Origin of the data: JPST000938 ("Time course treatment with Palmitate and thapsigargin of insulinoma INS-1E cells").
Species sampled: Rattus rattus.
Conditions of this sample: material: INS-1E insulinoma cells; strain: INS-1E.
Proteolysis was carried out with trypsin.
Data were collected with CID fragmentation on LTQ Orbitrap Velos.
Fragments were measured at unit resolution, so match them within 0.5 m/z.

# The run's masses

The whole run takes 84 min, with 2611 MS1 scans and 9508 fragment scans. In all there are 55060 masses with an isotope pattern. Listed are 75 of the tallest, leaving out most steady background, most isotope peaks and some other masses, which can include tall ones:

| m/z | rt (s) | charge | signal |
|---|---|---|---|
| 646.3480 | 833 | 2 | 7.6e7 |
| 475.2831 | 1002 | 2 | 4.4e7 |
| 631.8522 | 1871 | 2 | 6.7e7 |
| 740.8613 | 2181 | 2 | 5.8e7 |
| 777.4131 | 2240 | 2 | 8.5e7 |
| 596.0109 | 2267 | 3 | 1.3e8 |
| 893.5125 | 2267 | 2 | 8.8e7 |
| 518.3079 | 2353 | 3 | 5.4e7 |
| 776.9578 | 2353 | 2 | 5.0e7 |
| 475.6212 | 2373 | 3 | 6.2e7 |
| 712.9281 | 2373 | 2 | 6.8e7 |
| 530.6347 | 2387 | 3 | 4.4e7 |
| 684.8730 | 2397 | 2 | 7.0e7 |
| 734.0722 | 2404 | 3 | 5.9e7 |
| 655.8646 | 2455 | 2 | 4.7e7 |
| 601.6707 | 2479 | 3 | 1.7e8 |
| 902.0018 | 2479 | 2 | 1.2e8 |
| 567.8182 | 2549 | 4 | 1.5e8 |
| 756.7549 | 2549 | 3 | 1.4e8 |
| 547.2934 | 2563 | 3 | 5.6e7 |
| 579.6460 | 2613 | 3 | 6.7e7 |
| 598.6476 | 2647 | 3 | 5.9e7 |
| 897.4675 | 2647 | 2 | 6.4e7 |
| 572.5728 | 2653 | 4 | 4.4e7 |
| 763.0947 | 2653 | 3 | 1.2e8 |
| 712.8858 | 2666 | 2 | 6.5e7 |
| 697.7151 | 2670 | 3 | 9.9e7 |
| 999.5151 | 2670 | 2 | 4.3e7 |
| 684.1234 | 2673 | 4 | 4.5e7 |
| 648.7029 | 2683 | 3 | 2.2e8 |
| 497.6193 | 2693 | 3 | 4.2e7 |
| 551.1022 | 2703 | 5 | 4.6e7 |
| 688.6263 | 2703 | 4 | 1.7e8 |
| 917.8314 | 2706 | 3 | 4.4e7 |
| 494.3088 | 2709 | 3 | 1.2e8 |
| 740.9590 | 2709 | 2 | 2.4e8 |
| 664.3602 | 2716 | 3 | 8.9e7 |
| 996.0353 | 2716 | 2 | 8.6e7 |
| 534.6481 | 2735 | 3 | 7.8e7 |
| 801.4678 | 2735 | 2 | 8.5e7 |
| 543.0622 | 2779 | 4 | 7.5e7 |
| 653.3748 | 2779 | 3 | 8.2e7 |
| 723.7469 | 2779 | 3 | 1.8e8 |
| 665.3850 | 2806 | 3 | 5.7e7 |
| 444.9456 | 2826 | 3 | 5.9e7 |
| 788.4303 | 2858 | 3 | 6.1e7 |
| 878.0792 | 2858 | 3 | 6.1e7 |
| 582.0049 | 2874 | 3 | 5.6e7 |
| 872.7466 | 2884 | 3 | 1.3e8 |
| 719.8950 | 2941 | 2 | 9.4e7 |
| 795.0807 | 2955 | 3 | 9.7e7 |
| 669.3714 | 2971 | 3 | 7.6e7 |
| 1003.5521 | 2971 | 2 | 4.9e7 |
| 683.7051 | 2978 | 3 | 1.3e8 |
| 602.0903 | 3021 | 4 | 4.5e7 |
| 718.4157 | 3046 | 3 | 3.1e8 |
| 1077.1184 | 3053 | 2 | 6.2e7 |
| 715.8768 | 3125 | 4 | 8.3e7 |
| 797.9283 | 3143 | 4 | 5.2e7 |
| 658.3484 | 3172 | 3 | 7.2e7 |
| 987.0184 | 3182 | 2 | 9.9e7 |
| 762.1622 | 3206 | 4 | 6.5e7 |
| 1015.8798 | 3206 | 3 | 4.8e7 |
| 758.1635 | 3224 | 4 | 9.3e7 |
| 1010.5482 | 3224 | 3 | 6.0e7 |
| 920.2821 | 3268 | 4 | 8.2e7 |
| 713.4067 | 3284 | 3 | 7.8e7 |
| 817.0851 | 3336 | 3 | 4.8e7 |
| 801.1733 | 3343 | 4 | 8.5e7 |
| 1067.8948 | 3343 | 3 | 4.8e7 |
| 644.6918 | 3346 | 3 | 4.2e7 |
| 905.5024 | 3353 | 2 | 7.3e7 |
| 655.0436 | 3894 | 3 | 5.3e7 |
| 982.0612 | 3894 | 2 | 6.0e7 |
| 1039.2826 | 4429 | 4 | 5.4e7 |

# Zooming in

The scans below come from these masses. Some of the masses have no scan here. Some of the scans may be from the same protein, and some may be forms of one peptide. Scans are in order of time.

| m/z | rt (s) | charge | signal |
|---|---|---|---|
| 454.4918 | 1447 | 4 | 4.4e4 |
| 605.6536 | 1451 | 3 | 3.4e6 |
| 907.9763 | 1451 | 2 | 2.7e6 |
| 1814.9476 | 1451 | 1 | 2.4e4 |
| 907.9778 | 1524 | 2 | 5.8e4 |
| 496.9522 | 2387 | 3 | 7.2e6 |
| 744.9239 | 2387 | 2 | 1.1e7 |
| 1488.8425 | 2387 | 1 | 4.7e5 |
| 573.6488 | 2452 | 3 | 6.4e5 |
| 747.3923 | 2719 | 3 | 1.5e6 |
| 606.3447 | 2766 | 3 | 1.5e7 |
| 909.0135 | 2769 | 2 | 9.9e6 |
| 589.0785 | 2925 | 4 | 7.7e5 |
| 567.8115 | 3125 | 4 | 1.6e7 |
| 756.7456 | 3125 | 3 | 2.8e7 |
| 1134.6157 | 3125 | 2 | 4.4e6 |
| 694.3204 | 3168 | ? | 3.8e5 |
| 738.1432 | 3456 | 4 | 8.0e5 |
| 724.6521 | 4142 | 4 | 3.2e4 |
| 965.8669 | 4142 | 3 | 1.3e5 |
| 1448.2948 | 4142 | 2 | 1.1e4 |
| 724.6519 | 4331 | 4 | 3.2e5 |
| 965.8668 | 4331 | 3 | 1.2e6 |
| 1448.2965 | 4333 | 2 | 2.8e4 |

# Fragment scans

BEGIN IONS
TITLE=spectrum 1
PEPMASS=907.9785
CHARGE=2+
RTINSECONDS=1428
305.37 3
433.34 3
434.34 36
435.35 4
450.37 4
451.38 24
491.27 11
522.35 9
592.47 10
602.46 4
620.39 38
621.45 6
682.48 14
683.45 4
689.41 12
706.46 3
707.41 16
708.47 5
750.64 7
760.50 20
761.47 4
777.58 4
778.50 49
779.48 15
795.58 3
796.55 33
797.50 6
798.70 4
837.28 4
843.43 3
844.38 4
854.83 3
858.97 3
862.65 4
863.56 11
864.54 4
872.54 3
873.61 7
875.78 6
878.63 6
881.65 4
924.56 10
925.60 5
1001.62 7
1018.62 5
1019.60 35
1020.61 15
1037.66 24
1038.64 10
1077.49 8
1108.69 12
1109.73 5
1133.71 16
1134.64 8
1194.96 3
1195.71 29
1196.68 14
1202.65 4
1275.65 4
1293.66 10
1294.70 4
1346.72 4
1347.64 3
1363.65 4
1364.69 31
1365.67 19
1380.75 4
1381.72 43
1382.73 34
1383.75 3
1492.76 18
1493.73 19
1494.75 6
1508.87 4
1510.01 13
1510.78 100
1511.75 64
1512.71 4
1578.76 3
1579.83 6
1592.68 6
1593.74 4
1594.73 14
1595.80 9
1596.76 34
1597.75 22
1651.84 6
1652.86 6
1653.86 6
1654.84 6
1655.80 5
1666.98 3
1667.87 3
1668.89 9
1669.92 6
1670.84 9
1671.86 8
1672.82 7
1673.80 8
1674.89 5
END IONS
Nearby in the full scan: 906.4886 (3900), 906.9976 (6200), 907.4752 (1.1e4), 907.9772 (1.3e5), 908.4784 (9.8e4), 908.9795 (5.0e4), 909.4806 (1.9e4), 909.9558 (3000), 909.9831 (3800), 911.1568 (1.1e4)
Call: (+304.21)-EGESALQNC(+57.02)AK(+304.21)
Assignment confidence: 99%
Alternative assignments: nothing close
Protein: NADH dehydrogenase [ubiquinone] 1 beta subcomplex subunit 10 (Ndufb10, A6HCX0, Rattus norvegicus)
Fragment assignments:
- 433.34: y1-H2O
- 434.34: b1
- 435.35: b1 isotope
- 451.38: y1
- 491.27: b2
- 522.35: y2
- 592.47: a3
- 602.46: b3-H2O
- 620.39: b3
- 621.45: b3 isotope
- 682.48: y3
- 683.45: y3 isotope
- 689.41: b4-H2O
- 707.41: b4
- 708.47: b4 isotope
- 760.50: b5-H2O
- 761.47: b5-H2O isotope
- 778.50: b5 or y4-H2O
- 796.55: y4
- 797.50: y4 isotope
- 863.56: a6
- 873.61: b6-H2O
- 924.56: y5
- 925.60: y5 isotope
- 1001.62: b7-H2O
- 1019.60: b7
- 1037.66: y6
- 1038.64: y6 isotope
- 1108.69: y7
- 1109.73: y7 isotope
- 1133.71: b8
- 1134.64: b8 isotope
- 1195.71: y8
- 1196.68: y8 isotope
- 1275.65: b9-H2O
- 1293.66: b9
- 1294.70: b9 isotope
- 1346.72: b10-H2O
- 1364.69: b10
- 1365.67: b10 isotope
- 1381.72: y10
- 1382.73: y10 isotope

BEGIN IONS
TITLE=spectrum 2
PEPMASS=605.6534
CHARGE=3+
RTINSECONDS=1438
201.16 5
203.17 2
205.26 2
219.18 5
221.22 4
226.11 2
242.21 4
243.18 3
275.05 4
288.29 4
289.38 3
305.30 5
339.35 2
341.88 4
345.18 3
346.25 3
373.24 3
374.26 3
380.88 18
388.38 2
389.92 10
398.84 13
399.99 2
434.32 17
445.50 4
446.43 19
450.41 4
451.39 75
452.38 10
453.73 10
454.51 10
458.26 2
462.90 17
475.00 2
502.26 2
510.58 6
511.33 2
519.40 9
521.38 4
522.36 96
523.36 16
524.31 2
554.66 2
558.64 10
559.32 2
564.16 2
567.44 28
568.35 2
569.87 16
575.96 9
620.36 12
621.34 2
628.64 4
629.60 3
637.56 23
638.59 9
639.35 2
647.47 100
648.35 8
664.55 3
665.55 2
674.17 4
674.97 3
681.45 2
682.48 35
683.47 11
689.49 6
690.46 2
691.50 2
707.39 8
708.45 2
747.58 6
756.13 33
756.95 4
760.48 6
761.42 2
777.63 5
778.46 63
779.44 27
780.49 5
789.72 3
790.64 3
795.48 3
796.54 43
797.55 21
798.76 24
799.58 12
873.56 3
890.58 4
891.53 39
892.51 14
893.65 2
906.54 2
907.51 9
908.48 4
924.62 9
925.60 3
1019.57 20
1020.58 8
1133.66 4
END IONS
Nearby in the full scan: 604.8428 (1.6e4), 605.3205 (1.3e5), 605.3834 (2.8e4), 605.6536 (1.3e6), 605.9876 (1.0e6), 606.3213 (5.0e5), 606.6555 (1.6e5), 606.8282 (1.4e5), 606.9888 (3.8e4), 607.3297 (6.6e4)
Same neutral mass as scan 1, in a different charge state and at about the same time. Shared peaks include that scan's b4, b7, b8, y1, y2, y3, y4 and y5.
Call: (+304.21)-EGESALQNC(+57.02)AK(+304.21)
Assignment confidence: 99%
Alternative assignments: nothing close
Protein: NADH dehydrogenase [ubiquinone] 1 beta subcomplex subunit 10 (Ndufb10, A6HCX0, Rattus norvegicus)
Fragment assignments:
- 380.88: b5-H2O^2
- 389.92: b5^2
- 398.84: y4^2
- 434.32: b1
- 446.43: b6^2
- 451.39: y1
- 452.38: y1 isotope
- 462.90: y5^2
- 519.40: y6^2
- 522.36: y2
- 523.36: y2 isotope
- 558.64: b8-H2O^2
- 567.44: b8^2
- 620.36: b3
- 621.34: b3 isotope
- 647.47: b9^2
- 682.48: y3
- 683.47: y3 isotope
- 689.49: b4-H2O
- 690.46: b4-H2O isotope
- 691.50: y10^2
- 707.39: b4
- 708.45: b4 isotope
- 760.48: b5-H2O
- 761.42: b5-H2O isotope
- 778.46: b5
- 796.54: y4
- 797.55: y4 isotope
- 873.56: b6-H2O
- 891.53: b6
- 892.51: b6 isotope
- 907.51: y5-NH3
- 908.48: y5-NH3 isotope
- 924.62: y5
- 925.60: y5 isotope
- 1019.57: b7
- 1133.66: b8

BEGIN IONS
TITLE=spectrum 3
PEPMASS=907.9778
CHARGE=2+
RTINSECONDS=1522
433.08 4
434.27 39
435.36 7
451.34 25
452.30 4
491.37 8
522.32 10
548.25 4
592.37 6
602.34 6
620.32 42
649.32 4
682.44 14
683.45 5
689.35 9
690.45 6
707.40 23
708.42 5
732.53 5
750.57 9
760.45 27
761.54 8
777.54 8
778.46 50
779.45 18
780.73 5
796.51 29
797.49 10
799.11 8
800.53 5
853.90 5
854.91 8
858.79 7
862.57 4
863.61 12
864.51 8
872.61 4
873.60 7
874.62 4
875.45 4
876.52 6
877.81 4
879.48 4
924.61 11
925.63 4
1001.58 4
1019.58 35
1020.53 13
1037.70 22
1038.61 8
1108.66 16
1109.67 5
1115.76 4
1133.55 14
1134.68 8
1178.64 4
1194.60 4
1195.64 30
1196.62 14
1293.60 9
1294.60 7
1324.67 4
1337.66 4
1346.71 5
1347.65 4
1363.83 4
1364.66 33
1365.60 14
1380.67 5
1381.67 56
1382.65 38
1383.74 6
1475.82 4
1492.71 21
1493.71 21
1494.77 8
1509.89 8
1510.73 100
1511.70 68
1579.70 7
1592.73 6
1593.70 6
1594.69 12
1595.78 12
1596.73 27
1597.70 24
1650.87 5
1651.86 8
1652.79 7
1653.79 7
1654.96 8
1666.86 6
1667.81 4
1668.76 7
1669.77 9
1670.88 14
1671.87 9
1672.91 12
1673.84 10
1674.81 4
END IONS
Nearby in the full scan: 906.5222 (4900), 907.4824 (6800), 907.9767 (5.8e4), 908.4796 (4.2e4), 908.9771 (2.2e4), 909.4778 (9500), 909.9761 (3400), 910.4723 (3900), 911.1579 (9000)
Same precursor as scan 1, but 2 min later. The peaks in common include that scan's y2, y3, y4, y5, y6, y7, y8 and y10.
Call: (+304.21)-EGESALQNC(+57.02)AK(+304.21)
Assignment confidence: 99%
Alternative assignments: nothing close
Protein: NADH dehydrogenase [ubiquinone] 1 beta subcomplex subunit 10 (Ndufb10, A6HCX0, Rattus norvegicus)
Fragment assignments:
- 434.27: b1
- 435.36: b1 isotope
- 451.34: y1
- 452.30: y1 isotope
- 491.37: b2
- 522.32: y2
- 592.37: a3
- 602.34: b3-H2O
- 620.32: b3
- 682.44: y3
- 683.45: y3 isotope
- 689.35: b4-H2O
- 707.40: b4
- 708.42: b4 isotope
- 760.45: b5-H2O
- 761.54: b5-H2O isotope
- 778.46: b5
- 796.51: y4
- 797.49: y4 isotope
- 873.60: b6-H2O
- 874.62: b6-H2O isotope
- 924.61: y5
- 925.63: y5 isotope
- 1001.58: b7-H2O
- 1019.58: b7
- 1037.70: y6
- 1038.61: y6 isotope
- 1108.66: y7
- 1109.67: y7 isotope
- 1133.55: b8
- 1134.68: b8 isotope
- 1178.64: y8-NH3
- 1195.64: y8
- 1196.62: y8 isotope
- 1293.60: b9
- 1294.60: b9 isotope
- 1324.67: y9
- 1346.71: b10-H2O
- 1363.83: y10-H2O
- 1364.66: b10
- 1365.60: b10 isotope
- 1381.67: y10
- 1382.65: y10 isotope

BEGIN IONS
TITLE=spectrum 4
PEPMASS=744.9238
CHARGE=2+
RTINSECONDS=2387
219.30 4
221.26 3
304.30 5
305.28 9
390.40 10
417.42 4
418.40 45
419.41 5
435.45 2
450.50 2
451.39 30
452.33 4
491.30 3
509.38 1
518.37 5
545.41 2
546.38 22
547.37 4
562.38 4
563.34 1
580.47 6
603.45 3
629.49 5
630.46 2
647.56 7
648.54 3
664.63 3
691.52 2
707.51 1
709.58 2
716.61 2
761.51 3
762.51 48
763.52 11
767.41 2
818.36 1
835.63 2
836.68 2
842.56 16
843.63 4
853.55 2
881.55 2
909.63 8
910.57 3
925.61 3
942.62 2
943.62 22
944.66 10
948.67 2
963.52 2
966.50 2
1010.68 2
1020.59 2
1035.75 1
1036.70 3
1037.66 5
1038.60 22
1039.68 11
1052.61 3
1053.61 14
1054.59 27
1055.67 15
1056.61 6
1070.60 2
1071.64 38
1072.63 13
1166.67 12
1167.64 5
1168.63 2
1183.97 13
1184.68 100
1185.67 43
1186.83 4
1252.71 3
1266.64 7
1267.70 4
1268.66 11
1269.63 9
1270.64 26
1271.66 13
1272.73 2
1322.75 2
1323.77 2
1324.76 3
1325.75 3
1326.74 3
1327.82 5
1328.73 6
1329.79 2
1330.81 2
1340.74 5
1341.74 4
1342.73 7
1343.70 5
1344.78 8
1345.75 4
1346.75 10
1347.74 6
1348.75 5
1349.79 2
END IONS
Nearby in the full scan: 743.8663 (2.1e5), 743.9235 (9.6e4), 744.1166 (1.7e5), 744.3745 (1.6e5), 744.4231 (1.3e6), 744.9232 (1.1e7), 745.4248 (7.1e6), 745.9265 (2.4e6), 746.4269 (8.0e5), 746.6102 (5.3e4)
Call: (+304.21)-IQTDFEK(+304.21)
Assignment confidence: 98%
Alternative assignments: nothing close
Protein: Splicing factor 3a, subunit 3 (Sf3a3, Q4KLI7, Rattus norvegicus)
Fragment assignments:
- 390.40: a1
- 418.40: b1
- 419.41: b1 isotope
- 451.39: y1
- 452.33: y1 isotope
- 518.37: a2
- 546.38: b2
- 547.37: b2 isotope
- 562.38: y2-H2O
- 580.47: y2
- 629.49: b3-H2O
- 647.56: b3
- 648.54: b3 isotope
- 762.51: b4
- 763.52: b4 isotope
- 842.56: y4
- 843.63: y4 isotope
- 909.63: b5
- 910.57: b5 isotope
- 925.61: y5-H2O
- 943.62: y5
- 944.66: y5 isotope
- 1020.59: b6-H2O
- 1038.60: b6
- 1039.68: b6 isotope
- 1053.61: y6-H2O
- 1054.59: y6-NH3
- 1055.67: y6-NH3 isotope
- 1071.64: y6
- 1072.63: y6 isotope

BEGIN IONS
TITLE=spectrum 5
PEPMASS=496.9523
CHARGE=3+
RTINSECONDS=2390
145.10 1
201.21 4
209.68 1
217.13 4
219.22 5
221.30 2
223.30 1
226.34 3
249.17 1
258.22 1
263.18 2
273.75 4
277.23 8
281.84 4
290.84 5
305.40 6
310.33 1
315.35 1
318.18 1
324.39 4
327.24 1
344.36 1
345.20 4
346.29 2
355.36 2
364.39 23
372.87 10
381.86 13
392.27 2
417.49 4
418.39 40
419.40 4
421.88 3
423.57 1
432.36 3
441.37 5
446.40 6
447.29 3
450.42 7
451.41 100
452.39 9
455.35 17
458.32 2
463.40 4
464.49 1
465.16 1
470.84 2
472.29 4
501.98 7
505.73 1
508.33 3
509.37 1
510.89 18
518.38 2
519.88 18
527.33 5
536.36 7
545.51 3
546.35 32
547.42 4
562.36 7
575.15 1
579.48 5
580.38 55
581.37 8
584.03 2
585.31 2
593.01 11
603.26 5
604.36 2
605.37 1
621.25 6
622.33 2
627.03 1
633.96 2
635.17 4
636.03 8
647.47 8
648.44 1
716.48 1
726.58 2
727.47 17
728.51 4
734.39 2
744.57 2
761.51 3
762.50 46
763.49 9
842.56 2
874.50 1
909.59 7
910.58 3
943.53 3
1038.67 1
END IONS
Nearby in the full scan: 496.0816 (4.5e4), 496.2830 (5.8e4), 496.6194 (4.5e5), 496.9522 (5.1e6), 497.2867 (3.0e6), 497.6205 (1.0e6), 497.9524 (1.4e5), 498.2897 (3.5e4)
The same neutral mass as scan 4, in a different charge state and at about the same time. Shared peaks include scan 4's b2, b3, b4, b5, y1, y2, y4 and y5.
Call: (+304.21)-IQTDFEK(+304.21)
Assignment confidence: 99%
Alternative assignments: nothing close
Protein: Splicing factor 3a, subunit 3 (Sf3a3, Q4KLI7, Rattus norvegicus)
Fragment assignments:
- 226.34: y1^2
- 290.84: y2^2
- 364.39: y3^2
- 372.87: b4-H2O^2
- 381.86: b4^2
- 418.39: b1
- 419.40: b1 isotope
- 421.88: y4^2
- 451.41: y1
- 452.39: y1 isotope
- 455.35: b5^2
- 472.29: y5^2
- 510.89: b6-H2O^2
- 518.38: a2
- 519.88: b6^2
- 536.36: y6^2
- 546.35: b2
- 547.42: b2 isotope
- 580.38: y2
- 581.37: y2 isotope
- 647.47: b3
- 648.44: b3 isotope
- 727.47: y3
- 728.51: y3 isotope
- 762.50: b4
- 763.49: b4 isotope
- 842.56: y4
- 909.59: b5
- 910.58: b5 isotope
- 943.53: y5

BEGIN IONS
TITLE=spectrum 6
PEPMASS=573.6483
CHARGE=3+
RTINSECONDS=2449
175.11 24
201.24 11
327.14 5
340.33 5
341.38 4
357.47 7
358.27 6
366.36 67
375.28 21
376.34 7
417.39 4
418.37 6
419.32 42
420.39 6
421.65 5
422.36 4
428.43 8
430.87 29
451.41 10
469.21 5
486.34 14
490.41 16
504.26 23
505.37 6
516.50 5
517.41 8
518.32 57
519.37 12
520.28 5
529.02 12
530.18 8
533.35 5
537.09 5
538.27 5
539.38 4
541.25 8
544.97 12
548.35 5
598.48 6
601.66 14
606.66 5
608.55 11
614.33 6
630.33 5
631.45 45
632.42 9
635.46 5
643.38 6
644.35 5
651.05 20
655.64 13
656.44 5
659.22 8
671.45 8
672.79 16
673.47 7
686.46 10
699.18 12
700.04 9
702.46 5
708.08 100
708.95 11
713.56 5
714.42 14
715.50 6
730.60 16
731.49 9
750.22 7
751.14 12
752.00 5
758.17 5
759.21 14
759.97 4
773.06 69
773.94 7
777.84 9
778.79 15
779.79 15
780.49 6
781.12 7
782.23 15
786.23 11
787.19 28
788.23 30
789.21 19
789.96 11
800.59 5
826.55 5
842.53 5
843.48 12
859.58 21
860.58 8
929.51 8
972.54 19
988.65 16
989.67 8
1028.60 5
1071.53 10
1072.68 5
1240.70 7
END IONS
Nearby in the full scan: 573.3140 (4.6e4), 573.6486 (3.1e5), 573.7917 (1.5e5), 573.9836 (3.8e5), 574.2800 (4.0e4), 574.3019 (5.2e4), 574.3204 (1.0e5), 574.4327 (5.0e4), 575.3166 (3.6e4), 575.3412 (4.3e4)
Call: (+304.21)-NVLVEEAREAER
Assignment confidence: 99%
Alternative assignments: nothing close
Protein: Uveal autoantigen with coiled-coil domains and ankyrin repeats (Uaca, A6J551, Rattus norvegicus)
Fragment assignments:
- 175.11: y1
- 366.36: y6^2
- 375.28: y3
- 376.34: y3 isotope
- 419.32: b1
- 420.39: b1 isotope
- 430.87: y7^2
- 490.41: a2
- 504.26: y4
- 505.37: y4 isotope
- 518.32: b2
- 519.37: b2 isotope
- 544.97: y9^2
- 601.66: y10^2
- 608.55: b8^2
- 631.45: b3
- 632.42: b3 isotope
- 643.38: y5-NH3
- 651.05: y11^2
- 672.79: b9^2
- 714.42: y6-NH3
- 715.50: y6-NH3 isotope
- 730.60: b4
- 773.06: b11^2
- 843.48: y7-NH3
- 859.58: b5
- 972.54: y8-NH3
- 988.65: b6
- 989.67: b6 isotope
- 1071.53: y9-NH3
- 1072.68: y9-NH3 isotope

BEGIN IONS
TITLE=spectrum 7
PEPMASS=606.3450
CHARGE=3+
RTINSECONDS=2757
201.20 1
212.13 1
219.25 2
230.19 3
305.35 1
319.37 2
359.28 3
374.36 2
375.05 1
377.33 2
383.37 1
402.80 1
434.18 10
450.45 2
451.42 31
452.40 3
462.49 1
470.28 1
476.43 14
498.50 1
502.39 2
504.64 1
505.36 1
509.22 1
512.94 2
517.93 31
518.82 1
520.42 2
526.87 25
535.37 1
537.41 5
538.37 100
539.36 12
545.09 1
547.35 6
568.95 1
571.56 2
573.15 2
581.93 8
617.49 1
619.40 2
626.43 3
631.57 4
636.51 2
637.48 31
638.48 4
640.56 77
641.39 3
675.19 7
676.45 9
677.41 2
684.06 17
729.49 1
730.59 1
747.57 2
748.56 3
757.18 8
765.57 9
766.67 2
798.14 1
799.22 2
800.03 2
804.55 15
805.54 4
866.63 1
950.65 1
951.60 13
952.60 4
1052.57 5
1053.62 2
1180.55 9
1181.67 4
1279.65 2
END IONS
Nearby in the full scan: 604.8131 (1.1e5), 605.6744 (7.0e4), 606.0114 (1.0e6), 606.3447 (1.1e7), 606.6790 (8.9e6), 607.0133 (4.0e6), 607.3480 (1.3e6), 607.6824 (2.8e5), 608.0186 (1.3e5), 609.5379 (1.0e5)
Call: (+304.21)-ELEQFTQVSK(+304.21)
Assignment confidence: 99%
Alternative assignments: nothing close
Protein: NADH dehydrogenase [ubiquinone] 1 beta subcomplex subunit 10 (Ndufb10, A6HCX0, Rattus norvegicus)
Fragment assignments:
- 434.18: b1 or y5^2
- 451.42: y1
- 452.40: y1 isotope
- 476.43: b5^2
- 517.93: b6-H2O^2
- 526.87: b6^2
- 538.37: y2
- 539.36: y2 isotope
- 547.35: b2
- 581.93: b7-H2O^2
- 631.57: b8-H2O^2
- 637.48: y3
- 638.48: y3 isotope
- 640.56: b8^2
- 676.45: b3
- 677.41: b3 isotope
- 684.06: b9^2
- 747.57: y4-H2O
- 748.56: y4-NH3
- 765.57: y4
- 766.67: y4 isotope
- 804.55: b4
- 805.54: b4 isotope
- 951.60: b5
- 952.60: b5 isotope
- 1052.57: b6
- 1053.62: b6 isotope
- 1180.55: b7
- 1181.67: b7 isotope

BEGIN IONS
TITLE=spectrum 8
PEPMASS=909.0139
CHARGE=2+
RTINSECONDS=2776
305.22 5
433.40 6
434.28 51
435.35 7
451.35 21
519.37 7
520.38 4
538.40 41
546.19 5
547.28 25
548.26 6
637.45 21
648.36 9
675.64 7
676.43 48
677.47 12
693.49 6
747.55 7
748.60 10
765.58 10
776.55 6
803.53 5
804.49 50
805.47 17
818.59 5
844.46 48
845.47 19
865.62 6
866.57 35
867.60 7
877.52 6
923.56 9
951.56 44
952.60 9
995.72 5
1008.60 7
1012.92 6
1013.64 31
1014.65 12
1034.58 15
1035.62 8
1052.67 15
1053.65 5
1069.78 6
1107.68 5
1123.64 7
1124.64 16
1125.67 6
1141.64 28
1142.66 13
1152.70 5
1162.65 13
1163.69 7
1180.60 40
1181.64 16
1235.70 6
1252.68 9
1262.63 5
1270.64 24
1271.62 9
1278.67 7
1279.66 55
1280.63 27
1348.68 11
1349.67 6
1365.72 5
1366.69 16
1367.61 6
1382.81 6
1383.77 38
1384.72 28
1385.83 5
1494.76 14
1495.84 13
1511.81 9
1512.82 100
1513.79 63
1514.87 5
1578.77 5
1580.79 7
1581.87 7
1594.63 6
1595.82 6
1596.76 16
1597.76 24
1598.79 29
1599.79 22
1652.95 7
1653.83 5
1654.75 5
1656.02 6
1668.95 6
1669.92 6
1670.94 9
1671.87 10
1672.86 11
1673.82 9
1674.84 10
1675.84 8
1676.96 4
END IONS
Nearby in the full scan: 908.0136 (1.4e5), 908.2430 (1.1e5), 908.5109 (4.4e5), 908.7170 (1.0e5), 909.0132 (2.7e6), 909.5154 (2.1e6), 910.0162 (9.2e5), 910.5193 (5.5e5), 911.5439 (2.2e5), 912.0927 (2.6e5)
Same neutral mass as scan 7, at another charge and at about the same time. Recurring here: that scan's b4, b5, b6, b7, y1, y2, y3 and y4.
Call: (+304.21)-ELEQFTQVSK(+304.21)
Assignment confidence: 99%
Alternative assignments: nothing close
Protein: NADH dehydrogenase [ubiquinone] 1 beta subcomplex subunit 10 (Ndufb10, A6HCX0, Rattus norvegicus)
Fragment assignments:
- 433.40: y1-H2O
- 434.28: b1
- 435.35: b1 isotope
- 451.35: y1
- 519.37: a2
- 538.40: y2
- 547.28: b2
- 548.26: b2 isotope
- 637.45: y3
- 648.36: a3
- 676.43: b3
- 677.47: b3 isotope
- 747.55: y4-H2O
- 765.58: y4
- 776.55: a4
- 804.49: b4
- 805.47: b4 isotope
- 866.57: y5
- 867.60: y5 isotope
- 923.56: a5
- 951.56: b5
- 952.60: b5 isotope
- 995.72: y6-H2O
- 1013.64: y6
- 1014.65: y6 isotope
- 1034.58: b6-H2O
- 1052.67: b6
- 1053.65: b6 isotope
- 1123.64: y7-H2O
- 1124.64: y7-NH3
- 1125.67: y7-NH3 isotope
- 1141.64: y7
- 1142.66: y7 isotope
- 1152.70: a7
- 1162.65: b7-H2O
- 1180.60: b7
- 1181.64: b7 isotope
- 1252.68: y8-H2O
- 1262.63: b8-NH3
- 1270.64: y8
- 1271.62: y8 isotope
- 1279.66: b8
- 1280.63: b8 isotope
- 1348.68: b9-H2O
- 1365.72: y9-H2O
- 1366.69: b9
- 1367.61: b9 isotope
- 1383.77: y9
- 1384.72: y9 isotope

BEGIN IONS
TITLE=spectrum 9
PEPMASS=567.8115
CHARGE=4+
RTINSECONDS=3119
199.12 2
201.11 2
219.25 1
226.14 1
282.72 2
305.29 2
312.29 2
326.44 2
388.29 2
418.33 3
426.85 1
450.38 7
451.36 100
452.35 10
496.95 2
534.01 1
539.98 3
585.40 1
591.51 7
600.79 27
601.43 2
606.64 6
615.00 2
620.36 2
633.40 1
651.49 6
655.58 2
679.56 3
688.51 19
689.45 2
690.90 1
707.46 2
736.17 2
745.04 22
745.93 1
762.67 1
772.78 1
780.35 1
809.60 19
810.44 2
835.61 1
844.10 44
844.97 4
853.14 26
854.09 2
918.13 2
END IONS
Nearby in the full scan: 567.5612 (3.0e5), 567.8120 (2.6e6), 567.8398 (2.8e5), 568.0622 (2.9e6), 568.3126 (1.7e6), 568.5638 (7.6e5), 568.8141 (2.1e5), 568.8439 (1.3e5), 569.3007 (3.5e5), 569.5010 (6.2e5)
Call: (+304.21)-LSDSYDRSFLESLK(+304.21)
Assignment confidence: 99%
Alternative assignments: nothing close
Protein: Phenazine biosynthesis-like domain-containing protein (Pbld, Q68G31, Rattus norvegicus)
Fragment assignments:
- 282.72: y2^2
- 326.44: y3^2
- 418.33: b1
- 451.36: y1
- 452.35: y1 isotope
- 620.36: b3
- 651.49: y3
- 688.51: b9^2
- 745.04: b10^2
- 809.60: b11^2
- 844.10: b12-H2O^2
- 853.14: b12^2

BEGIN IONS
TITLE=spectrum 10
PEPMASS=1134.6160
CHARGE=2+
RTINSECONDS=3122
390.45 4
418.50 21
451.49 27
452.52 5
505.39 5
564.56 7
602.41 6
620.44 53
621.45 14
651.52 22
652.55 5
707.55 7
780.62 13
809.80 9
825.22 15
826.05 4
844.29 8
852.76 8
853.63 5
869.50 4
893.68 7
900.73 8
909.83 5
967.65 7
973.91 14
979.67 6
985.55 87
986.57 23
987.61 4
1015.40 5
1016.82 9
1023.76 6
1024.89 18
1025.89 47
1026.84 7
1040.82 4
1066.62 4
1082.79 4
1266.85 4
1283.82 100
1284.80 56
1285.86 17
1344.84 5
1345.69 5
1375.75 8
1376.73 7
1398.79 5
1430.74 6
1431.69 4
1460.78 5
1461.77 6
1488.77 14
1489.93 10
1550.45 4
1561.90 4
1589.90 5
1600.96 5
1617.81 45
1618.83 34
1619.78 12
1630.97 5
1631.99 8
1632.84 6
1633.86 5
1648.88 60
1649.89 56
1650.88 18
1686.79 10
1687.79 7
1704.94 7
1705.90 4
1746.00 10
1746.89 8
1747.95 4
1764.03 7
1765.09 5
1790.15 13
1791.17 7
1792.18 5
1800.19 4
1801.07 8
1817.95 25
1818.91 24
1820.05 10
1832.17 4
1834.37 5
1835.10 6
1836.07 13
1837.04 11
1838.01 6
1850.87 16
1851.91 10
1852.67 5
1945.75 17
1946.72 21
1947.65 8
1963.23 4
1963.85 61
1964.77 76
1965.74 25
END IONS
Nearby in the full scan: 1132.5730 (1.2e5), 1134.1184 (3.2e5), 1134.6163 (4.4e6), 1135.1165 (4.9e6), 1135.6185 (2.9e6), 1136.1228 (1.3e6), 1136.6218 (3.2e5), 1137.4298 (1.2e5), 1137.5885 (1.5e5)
Same neutral mass as scan 9, at another charge and at about the same time. The peaks in common include scan 9's b1, b3, y1 and y3.
Call: (+304.21)-LSDSYDRSFLESLK(+304.21)
Assignment confidence: 99%
Alternative assignments: nothing close
Protein: Phenazine biosynthesis-like domain-containing protein (Pbld, Q68G31, Rattus norvegicus)
Fragment assignments:
- 390.45: a1
- 418.50: b1
- 451.49: y1
- 452.52: y1 isotope
- 505.39: b2
- 564.56: y2
- 602.41: b3-H2O
- 620.44: b3
- 621.45: b3 isotope
- 651.52: y3
- 652.55: y3 isotope
- 707.55: b4
- 780.62: y4
- 825.22: y11^2
- 893.68: y5
- 967.65: b6-H2O
- 985.55: b6
- 986.57: b6 isotope
- 1040.82: y6
- 1266.85: y8-NH3
- 1283.82: y8
- 1284.80: y8 isotope
- 1375.75: b9
- 1376.73: b9 isotope
- 1398.79: y9
- 1460.78: a10
- 1488.77: b10
- 1489.93: b10 isotope
- 1561.90: y10
- 1589.90: a11
- 1600.96: b11-NH3
- 1617.81: b11
- 1618.83: b11 isotope
- 1630.97: y11-H2O
- 1631.99: y11-NH3
- 1632.84: y11-NH3 isotope
- 1648.88: y11
- 1649.89: y11 isotope
- 1686.79: b12-H2O
- 1704.94: b12
- 1705.90: b12 isotope
- 1746.00: y12-H2O
- 1764.03: y12
- 1765.09: y12 isotope
- 1801.07: b13-NH3
- 1817.95: b13
- 1818.91: b13 isotope
- 1850.87: y13
- 1851.91: y13 isotope

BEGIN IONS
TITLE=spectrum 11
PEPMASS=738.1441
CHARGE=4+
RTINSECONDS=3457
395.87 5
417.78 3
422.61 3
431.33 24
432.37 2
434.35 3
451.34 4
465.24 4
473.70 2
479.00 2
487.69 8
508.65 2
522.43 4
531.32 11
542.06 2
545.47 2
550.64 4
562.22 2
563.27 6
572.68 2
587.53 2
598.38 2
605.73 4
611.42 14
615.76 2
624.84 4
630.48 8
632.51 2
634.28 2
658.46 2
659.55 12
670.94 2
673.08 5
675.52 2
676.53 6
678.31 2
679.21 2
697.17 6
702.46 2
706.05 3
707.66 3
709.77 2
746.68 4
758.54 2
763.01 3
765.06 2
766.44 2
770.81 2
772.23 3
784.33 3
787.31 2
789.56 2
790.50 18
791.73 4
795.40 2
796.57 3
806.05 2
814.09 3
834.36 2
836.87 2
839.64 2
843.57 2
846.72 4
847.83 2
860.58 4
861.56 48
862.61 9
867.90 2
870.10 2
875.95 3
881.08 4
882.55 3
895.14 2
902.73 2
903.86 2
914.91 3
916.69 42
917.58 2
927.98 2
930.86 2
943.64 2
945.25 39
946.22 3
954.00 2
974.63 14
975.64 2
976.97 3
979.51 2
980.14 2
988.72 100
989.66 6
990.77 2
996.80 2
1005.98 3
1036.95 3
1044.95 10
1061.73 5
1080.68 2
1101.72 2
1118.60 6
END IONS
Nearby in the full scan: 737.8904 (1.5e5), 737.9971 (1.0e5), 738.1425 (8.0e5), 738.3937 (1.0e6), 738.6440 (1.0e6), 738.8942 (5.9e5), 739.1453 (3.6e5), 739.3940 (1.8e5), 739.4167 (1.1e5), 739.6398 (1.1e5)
Call: (+304.21)-EELNAISGPNEFAEFYNRLK(+304.21)
Assignment confidence: 99%
Alternative assignments: nothing close
Protein: Splicing factor 3a, subunit 3 (Sf3a3, Q4KLI7, Rattus norvegicus)
Fragment assignments:
- 431.33: b5^2
- 451.34: y1
- 531.32: b7^2
- 563.27: b2
- 611.42: y12^3
- 630.48: y13^3
- 659.55: y14^3
- 676.53: b3
- 790.50: b4
- 861.56: b5
- 862.61: b5 isotope
- 916.69: y12^2
- 945.25: y13^2
- 974.63: b6
- 975.64: b6 isotope
- 988.72: y14^2
- 1044.95: y15^2
- 1061.73: b7
- 1118.60: b8

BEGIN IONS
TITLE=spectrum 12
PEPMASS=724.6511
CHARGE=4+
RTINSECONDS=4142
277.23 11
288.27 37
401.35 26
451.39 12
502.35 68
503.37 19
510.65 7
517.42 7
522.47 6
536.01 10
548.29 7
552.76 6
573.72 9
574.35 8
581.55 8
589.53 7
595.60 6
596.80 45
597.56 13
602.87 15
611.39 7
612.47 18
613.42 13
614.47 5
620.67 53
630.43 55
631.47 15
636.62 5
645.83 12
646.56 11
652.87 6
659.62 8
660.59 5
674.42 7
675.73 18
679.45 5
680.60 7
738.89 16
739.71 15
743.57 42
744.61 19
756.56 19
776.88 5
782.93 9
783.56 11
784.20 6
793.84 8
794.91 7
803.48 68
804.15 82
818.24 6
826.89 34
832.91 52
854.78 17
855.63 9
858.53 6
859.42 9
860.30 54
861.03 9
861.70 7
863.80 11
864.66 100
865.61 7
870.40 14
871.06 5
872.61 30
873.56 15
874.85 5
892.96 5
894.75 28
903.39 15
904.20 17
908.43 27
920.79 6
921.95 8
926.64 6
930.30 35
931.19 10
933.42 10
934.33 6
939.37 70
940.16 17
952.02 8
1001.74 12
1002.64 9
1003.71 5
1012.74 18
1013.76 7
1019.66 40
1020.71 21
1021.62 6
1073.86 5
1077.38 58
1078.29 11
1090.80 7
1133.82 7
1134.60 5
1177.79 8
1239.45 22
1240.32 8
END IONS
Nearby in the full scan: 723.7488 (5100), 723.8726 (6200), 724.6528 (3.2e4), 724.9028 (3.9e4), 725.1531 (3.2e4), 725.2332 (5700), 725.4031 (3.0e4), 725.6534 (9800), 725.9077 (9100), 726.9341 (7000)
Call: (+304.21)-RLFAQLAGEDAEISAFELQTILR
Assignment confidence: 99%
Alternative assignments: nothing close
Protein: Calpain-2 catalytic subunit (Capn2, Q07009, Rattus norvegicus)
Fragment assignments:
- 288.27: y2
- 401.35: y3
- 502.35: y4
- 503.37: y4 isotope
- 517.42: b6^2
- 574.35: b2
- 581.55: b8^2
- 589.53: y10^2
- 612.47: y5-H2O
- 630.43: y5
- 631.47: y5 isotope
- 645.83: y11^2 or b9^2
- 738.89: b11^2
- 743.57: y6
- 744.61: y6 isotope
- 803.48: y14^2 or b12^2
- 860.30: b13^2
- 872.61: y7
- 873.56: y7 isotope
- 894.75: b14-H2O^2
- 930.30: b15-H2O^2
- 939.37: b15^2
- 1012.74: b16^2
- 1019.66: y8
- 1020.71: y8 isotope
- 1077.38: b17^2
- 1090.80: y9
- 1177.79: y10
- 1239.45: b20-H2O^2

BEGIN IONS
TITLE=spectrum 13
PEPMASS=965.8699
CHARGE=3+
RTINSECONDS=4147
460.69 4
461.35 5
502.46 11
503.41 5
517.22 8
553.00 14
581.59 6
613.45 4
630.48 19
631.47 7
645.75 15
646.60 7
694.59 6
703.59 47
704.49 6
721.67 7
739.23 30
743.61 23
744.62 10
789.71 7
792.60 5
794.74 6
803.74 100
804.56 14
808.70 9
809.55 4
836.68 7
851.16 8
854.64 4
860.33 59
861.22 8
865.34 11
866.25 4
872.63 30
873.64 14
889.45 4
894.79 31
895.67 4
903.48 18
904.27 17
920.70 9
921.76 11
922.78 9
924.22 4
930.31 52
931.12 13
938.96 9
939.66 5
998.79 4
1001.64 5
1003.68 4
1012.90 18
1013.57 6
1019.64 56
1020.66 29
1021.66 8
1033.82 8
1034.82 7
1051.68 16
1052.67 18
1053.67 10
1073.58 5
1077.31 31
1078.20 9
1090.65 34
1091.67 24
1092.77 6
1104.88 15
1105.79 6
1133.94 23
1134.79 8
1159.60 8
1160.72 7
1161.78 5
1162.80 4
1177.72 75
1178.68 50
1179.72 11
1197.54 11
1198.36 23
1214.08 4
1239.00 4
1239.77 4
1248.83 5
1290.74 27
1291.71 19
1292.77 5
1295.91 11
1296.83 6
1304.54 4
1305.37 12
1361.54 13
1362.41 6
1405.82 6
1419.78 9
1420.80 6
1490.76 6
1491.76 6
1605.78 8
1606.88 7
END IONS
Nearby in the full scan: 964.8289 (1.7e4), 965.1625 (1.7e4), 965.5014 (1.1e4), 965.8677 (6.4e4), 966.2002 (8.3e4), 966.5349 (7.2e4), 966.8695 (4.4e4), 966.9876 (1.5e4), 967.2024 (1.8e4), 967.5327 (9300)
The same neutral mass as scan 12, in a different charge state and at about the same time. The peaks in common include that scan's b17^2, y4, y5, y6, y7, y8, y9 and y10.
Call: (+304.21)-RLFAQLAGEDAEISAFELQTILR
Assignment confidence: 99%
Alternative assignments: nothing close
Protein: Calpain-2 catalytic subunit (Capn2, Q07009, Rattus norvegicus)
Fragment assignments:
- 461.35: b1
- 502.46: y4
- 503.41: y4 isotope
- 553.00: b7^2
- 613.45: y5-NH3
- 630.48: y5
- 631.47: y5 isotope
- 645.75: y11^2 or b9^2
- 703.59: b10^2
- 739.23: b11^2
- 743.61: y6
- 744.62: y6 isotope
- 792.60: b4
- 803.74: y14^2 or b12^2
- 854.64: y7-H2O
- 860.33: b13^2
- 872.63: y7
- 873.64: y7 isotope
- 894.79: b14-H2O^2
- 903.48: b14^2
- 920.70: b5
- 930.31: b15-H2O^2
- 938.96: b15^2
- 1001.64: y8-H2O
- 1012.90: b16^2
- 1019.64: y8
- 1020.66: y8 isotope
- 1033.82: b6
- 1052.67: y19^2
- 1077.31: b17^2
- 1090.65: y9
- 1091.67: y9 isotope
- 1104.88: b7
- 1105.79: b7 isotope
- 1133.94: b18^2
- 1177.72: y10
- 1178.68: y10 isotope
- 1197.54: b19^2
- 1290.74: y11 or b9
- 1295.91: b21-H2O^2
- 1361.54: b22^2
- 1405.82: b10
- 1419.78: y12
- 1420.80: y12 isotope

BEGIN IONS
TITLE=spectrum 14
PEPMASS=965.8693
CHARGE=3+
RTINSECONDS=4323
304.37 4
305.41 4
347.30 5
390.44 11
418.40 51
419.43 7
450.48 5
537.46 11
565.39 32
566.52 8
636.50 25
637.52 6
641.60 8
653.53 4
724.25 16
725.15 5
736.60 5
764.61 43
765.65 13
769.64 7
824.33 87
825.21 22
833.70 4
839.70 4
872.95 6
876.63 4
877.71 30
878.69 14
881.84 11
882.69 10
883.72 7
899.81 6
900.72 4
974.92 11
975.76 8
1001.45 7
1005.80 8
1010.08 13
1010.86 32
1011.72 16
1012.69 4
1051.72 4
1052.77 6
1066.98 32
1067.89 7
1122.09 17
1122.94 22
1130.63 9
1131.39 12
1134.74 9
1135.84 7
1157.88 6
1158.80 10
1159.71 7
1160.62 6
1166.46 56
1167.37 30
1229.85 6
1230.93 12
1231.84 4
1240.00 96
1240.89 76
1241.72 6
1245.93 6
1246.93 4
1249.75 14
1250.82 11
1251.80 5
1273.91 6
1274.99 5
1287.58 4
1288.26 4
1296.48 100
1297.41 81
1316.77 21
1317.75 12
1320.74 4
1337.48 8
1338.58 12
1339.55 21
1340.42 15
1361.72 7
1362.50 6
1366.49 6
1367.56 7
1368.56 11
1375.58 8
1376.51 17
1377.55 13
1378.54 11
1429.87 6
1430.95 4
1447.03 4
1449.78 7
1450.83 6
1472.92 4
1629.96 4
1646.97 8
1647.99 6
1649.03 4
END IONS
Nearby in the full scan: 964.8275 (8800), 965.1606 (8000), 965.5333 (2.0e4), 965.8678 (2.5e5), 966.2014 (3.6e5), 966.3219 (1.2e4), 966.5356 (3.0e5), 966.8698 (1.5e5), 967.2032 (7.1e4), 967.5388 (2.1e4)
Call: (+304.21)-LFAQLAGEDAEISAFELQTILRR
Assignment confidence: 99%
Alternative assignments: nothing close
Protein: Calpain-2 catalytic subunit (Capn2, Q07009, Rattus norvegicus)
Fragment assignments:
- 390.44: a1
- 418.40: b1
- 419.43: b1 isotope
- 450.48: y7^2
- 537.46: a2
- 565.39: b2
- 566.52: b2 isotope
- 636.50: b3
- 637.52: b3 isotope
- 724.25: y12^2
- 764.61: b4
- 765.65: b4 isotope
- 769.64: y6-NH3
- 824.33: y14^2
- 877.71: b5
- 878.69: b5 isotope
- 881.84: y15^2
- 899.81: y7
- 900.72: y7 isotope
- 974.92: y17^2
- 1005.80: b7
- 1010.08: y18^2
- 1066.98: y19^2
- 1130.63: y20^2
- 1134.74: b8
- 1135.84: b8 isotope
- 1158.80: y9-NH3
- 1159.71: y9-NH3 isotope
- 1166.46: y21^2
- 1229.85: y10-NH3
- 1230.93: y22-H2O^2
- 1240.00: y22^2
- 1249.75: b9
- 1250.82: b9 isotope
- 1320.74: b10
- 1429.87: y12-NH3
- 1430.95: y12-NH3 isotope
- 1447.03: y12
- 1449.78: b11
- 1450.83: b11 isotope
- 1629.96: y14-NH3
- 1646.97: y14
- 1647.99: y14 isotope

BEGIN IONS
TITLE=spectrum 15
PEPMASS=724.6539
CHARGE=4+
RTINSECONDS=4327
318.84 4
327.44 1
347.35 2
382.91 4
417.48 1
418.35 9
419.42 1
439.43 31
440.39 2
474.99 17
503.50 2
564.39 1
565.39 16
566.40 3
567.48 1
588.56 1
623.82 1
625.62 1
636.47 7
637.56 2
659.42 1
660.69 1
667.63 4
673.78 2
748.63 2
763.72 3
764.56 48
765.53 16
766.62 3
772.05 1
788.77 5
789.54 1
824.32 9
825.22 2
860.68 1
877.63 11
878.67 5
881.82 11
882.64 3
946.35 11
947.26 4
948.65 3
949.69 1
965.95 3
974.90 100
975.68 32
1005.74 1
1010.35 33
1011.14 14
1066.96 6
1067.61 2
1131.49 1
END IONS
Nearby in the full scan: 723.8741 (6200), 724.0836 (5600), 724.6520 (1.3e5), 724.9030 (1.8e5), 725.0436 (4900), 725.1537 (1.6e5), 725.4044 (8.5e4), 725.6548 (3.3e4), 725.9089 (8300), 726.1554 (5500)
Same neutral mass as scan 14, in a different charge state and at about the same time. Shared peaks include scan 14's b2, b3, b4, b5, y14^2, y15^2, y17^2 and y18^2.
Call: (+304.21)-LFAQLAGEDAEISAFELQTILRR
Assignment confidence: 99%
Alternative assignments: nothing close
Protein: Calpain-2 catalytic subunit (Capn2, Q07009, Rattus norvegicus)
Fragment assignments:
- 418.35: b1
- 419.42: b1 isotope
- 439.43: b5^2 or y11-H2O^3
- 474.99: b6^2
- 565.39: b2
- 566.40: b2 isotope
- 636.47: b3
- 637.56: b3 isotope
- 667.63: y11^2
- 764.56: b4
- 765.53: b4 isotope
- 788.77: y13^2
- 824.32: y14^2
- 877.63: b5
- 878.67: b5 isotope
- 881.82: y15^2
- 946.35: y16^2
- 948.65: b6
- 949.69: b6 isotope
- 974.90: y17^2
- 1010.35: y18^2

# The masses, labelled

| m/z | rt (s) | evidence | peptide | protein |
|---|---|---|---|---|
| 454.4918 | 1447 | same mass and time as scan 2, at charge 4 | (+304.21)-EGESALQNC(+57.02)AK(+304.21) | Ndufb10 |
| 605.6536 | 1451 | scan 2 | (+304.21)-EGESALQNC(+57.02)AK(+304.21) | Ndufb10 |
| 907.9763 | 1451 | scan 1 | (+304.21)-EGESALQNC(+57.02)AK(+304.21) | Ndufb10 |
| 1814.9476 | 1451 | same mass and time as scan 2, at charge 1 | (+304.21)-EGESALQNC(+57.02)AK(+304.21) | Ndufb10 |
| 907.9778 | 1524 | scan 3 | (+304.21)-EGESALQNC(+57.02)AK(+304.21) | Ndufb10 |
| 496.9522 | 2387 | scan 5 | (+304.21)-IQTDFEK(+304.21) | Sf3a3 |
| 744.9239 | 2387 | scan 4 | (+304.21)-IQTDFEK(+304.21) | Sf3a3 |
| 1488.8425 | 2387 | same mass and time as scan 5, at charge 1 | (+304.21)-IQTDFEK(+304.21) | Sf3a3 |
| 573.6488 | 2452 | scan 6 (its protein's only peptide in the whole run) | (+304.21)-NVLVEEAREAER | Uaca (rests on one peptide) |
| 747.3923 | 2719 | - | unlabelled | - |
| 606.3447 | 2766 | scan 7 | (+304.21)-ELEQFTQVSK(+304.21) | Ndufb10 |
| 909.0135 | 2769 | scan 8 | (+304.21)-ELEQFTQVSK(+304.21) | Ndufb10 |
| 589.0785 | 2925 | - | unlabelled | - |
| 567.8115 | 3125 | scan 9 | (+304.21)-LSDSYDRSFLESLK(+304.21) | Pbld |
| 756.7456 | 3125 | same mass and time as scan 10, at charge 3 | (+304.21)-LSDSYDRSFLESLK(+304.21) | Pbld |
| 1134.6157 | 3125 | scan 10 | (+304.21)-LSDSYDRSFLESLK(+304.21) | Pbld |
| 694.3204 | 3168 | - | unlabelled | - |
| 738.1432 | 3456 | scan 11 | (+304.21)-EELNAISGPNEFAEFYNRLK(+304.21) | Sf3a3 |
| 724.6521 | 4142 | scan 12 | (+304.21)-RLFAQLAGEDAEISAFELQTILR | Capn2 |
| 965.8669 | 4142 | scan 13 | (+304.21)-RLFAQLAGEDAEISAFELQTILR | Capn2 |
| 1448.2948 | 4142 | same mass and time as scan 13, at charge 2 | (+304.21)-RLFAQLAGEDAEISAFELQTILR | Capn2 |
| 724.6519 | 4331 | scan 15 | (+304.21)-LFAQLAGEDAEISAFELQTILRR | Capn2 |
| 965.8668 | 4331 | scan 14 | (+304.21)-LFAQLAGEDAEISAFELQTILRR | Capn2 |
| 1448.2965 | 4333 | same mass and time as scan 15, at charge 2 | (+304.21)-LFAQLAGEDAEISAFELQTILRR | Capn2 |

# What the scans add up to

- Scans 1, 2, 3, 7 and 8: 2 peptides of NADH dehydrogenase [ubiquinone] 1 beta subcomplex subunit 10 (Ndufb10, A6HCX0, Rattus norvegicus). These scans cover residues 117-137 of its 176 residues.
- Scans 4, 5 and 11: 2 peptides of Splicing factor 3a, subunit 3 (Sf3a3, Q4KLI7, Rattus norvegicus). These scans cover residues 70-89 and 213-219 of its 501 residues.
- Scans 12, 13, 14 and 15: 2 peptides of Calpain-2 catalytic subunit (Capn2, Q07009, Rattus norvegicus). These scans cover residues 536-559 of its 700 residues.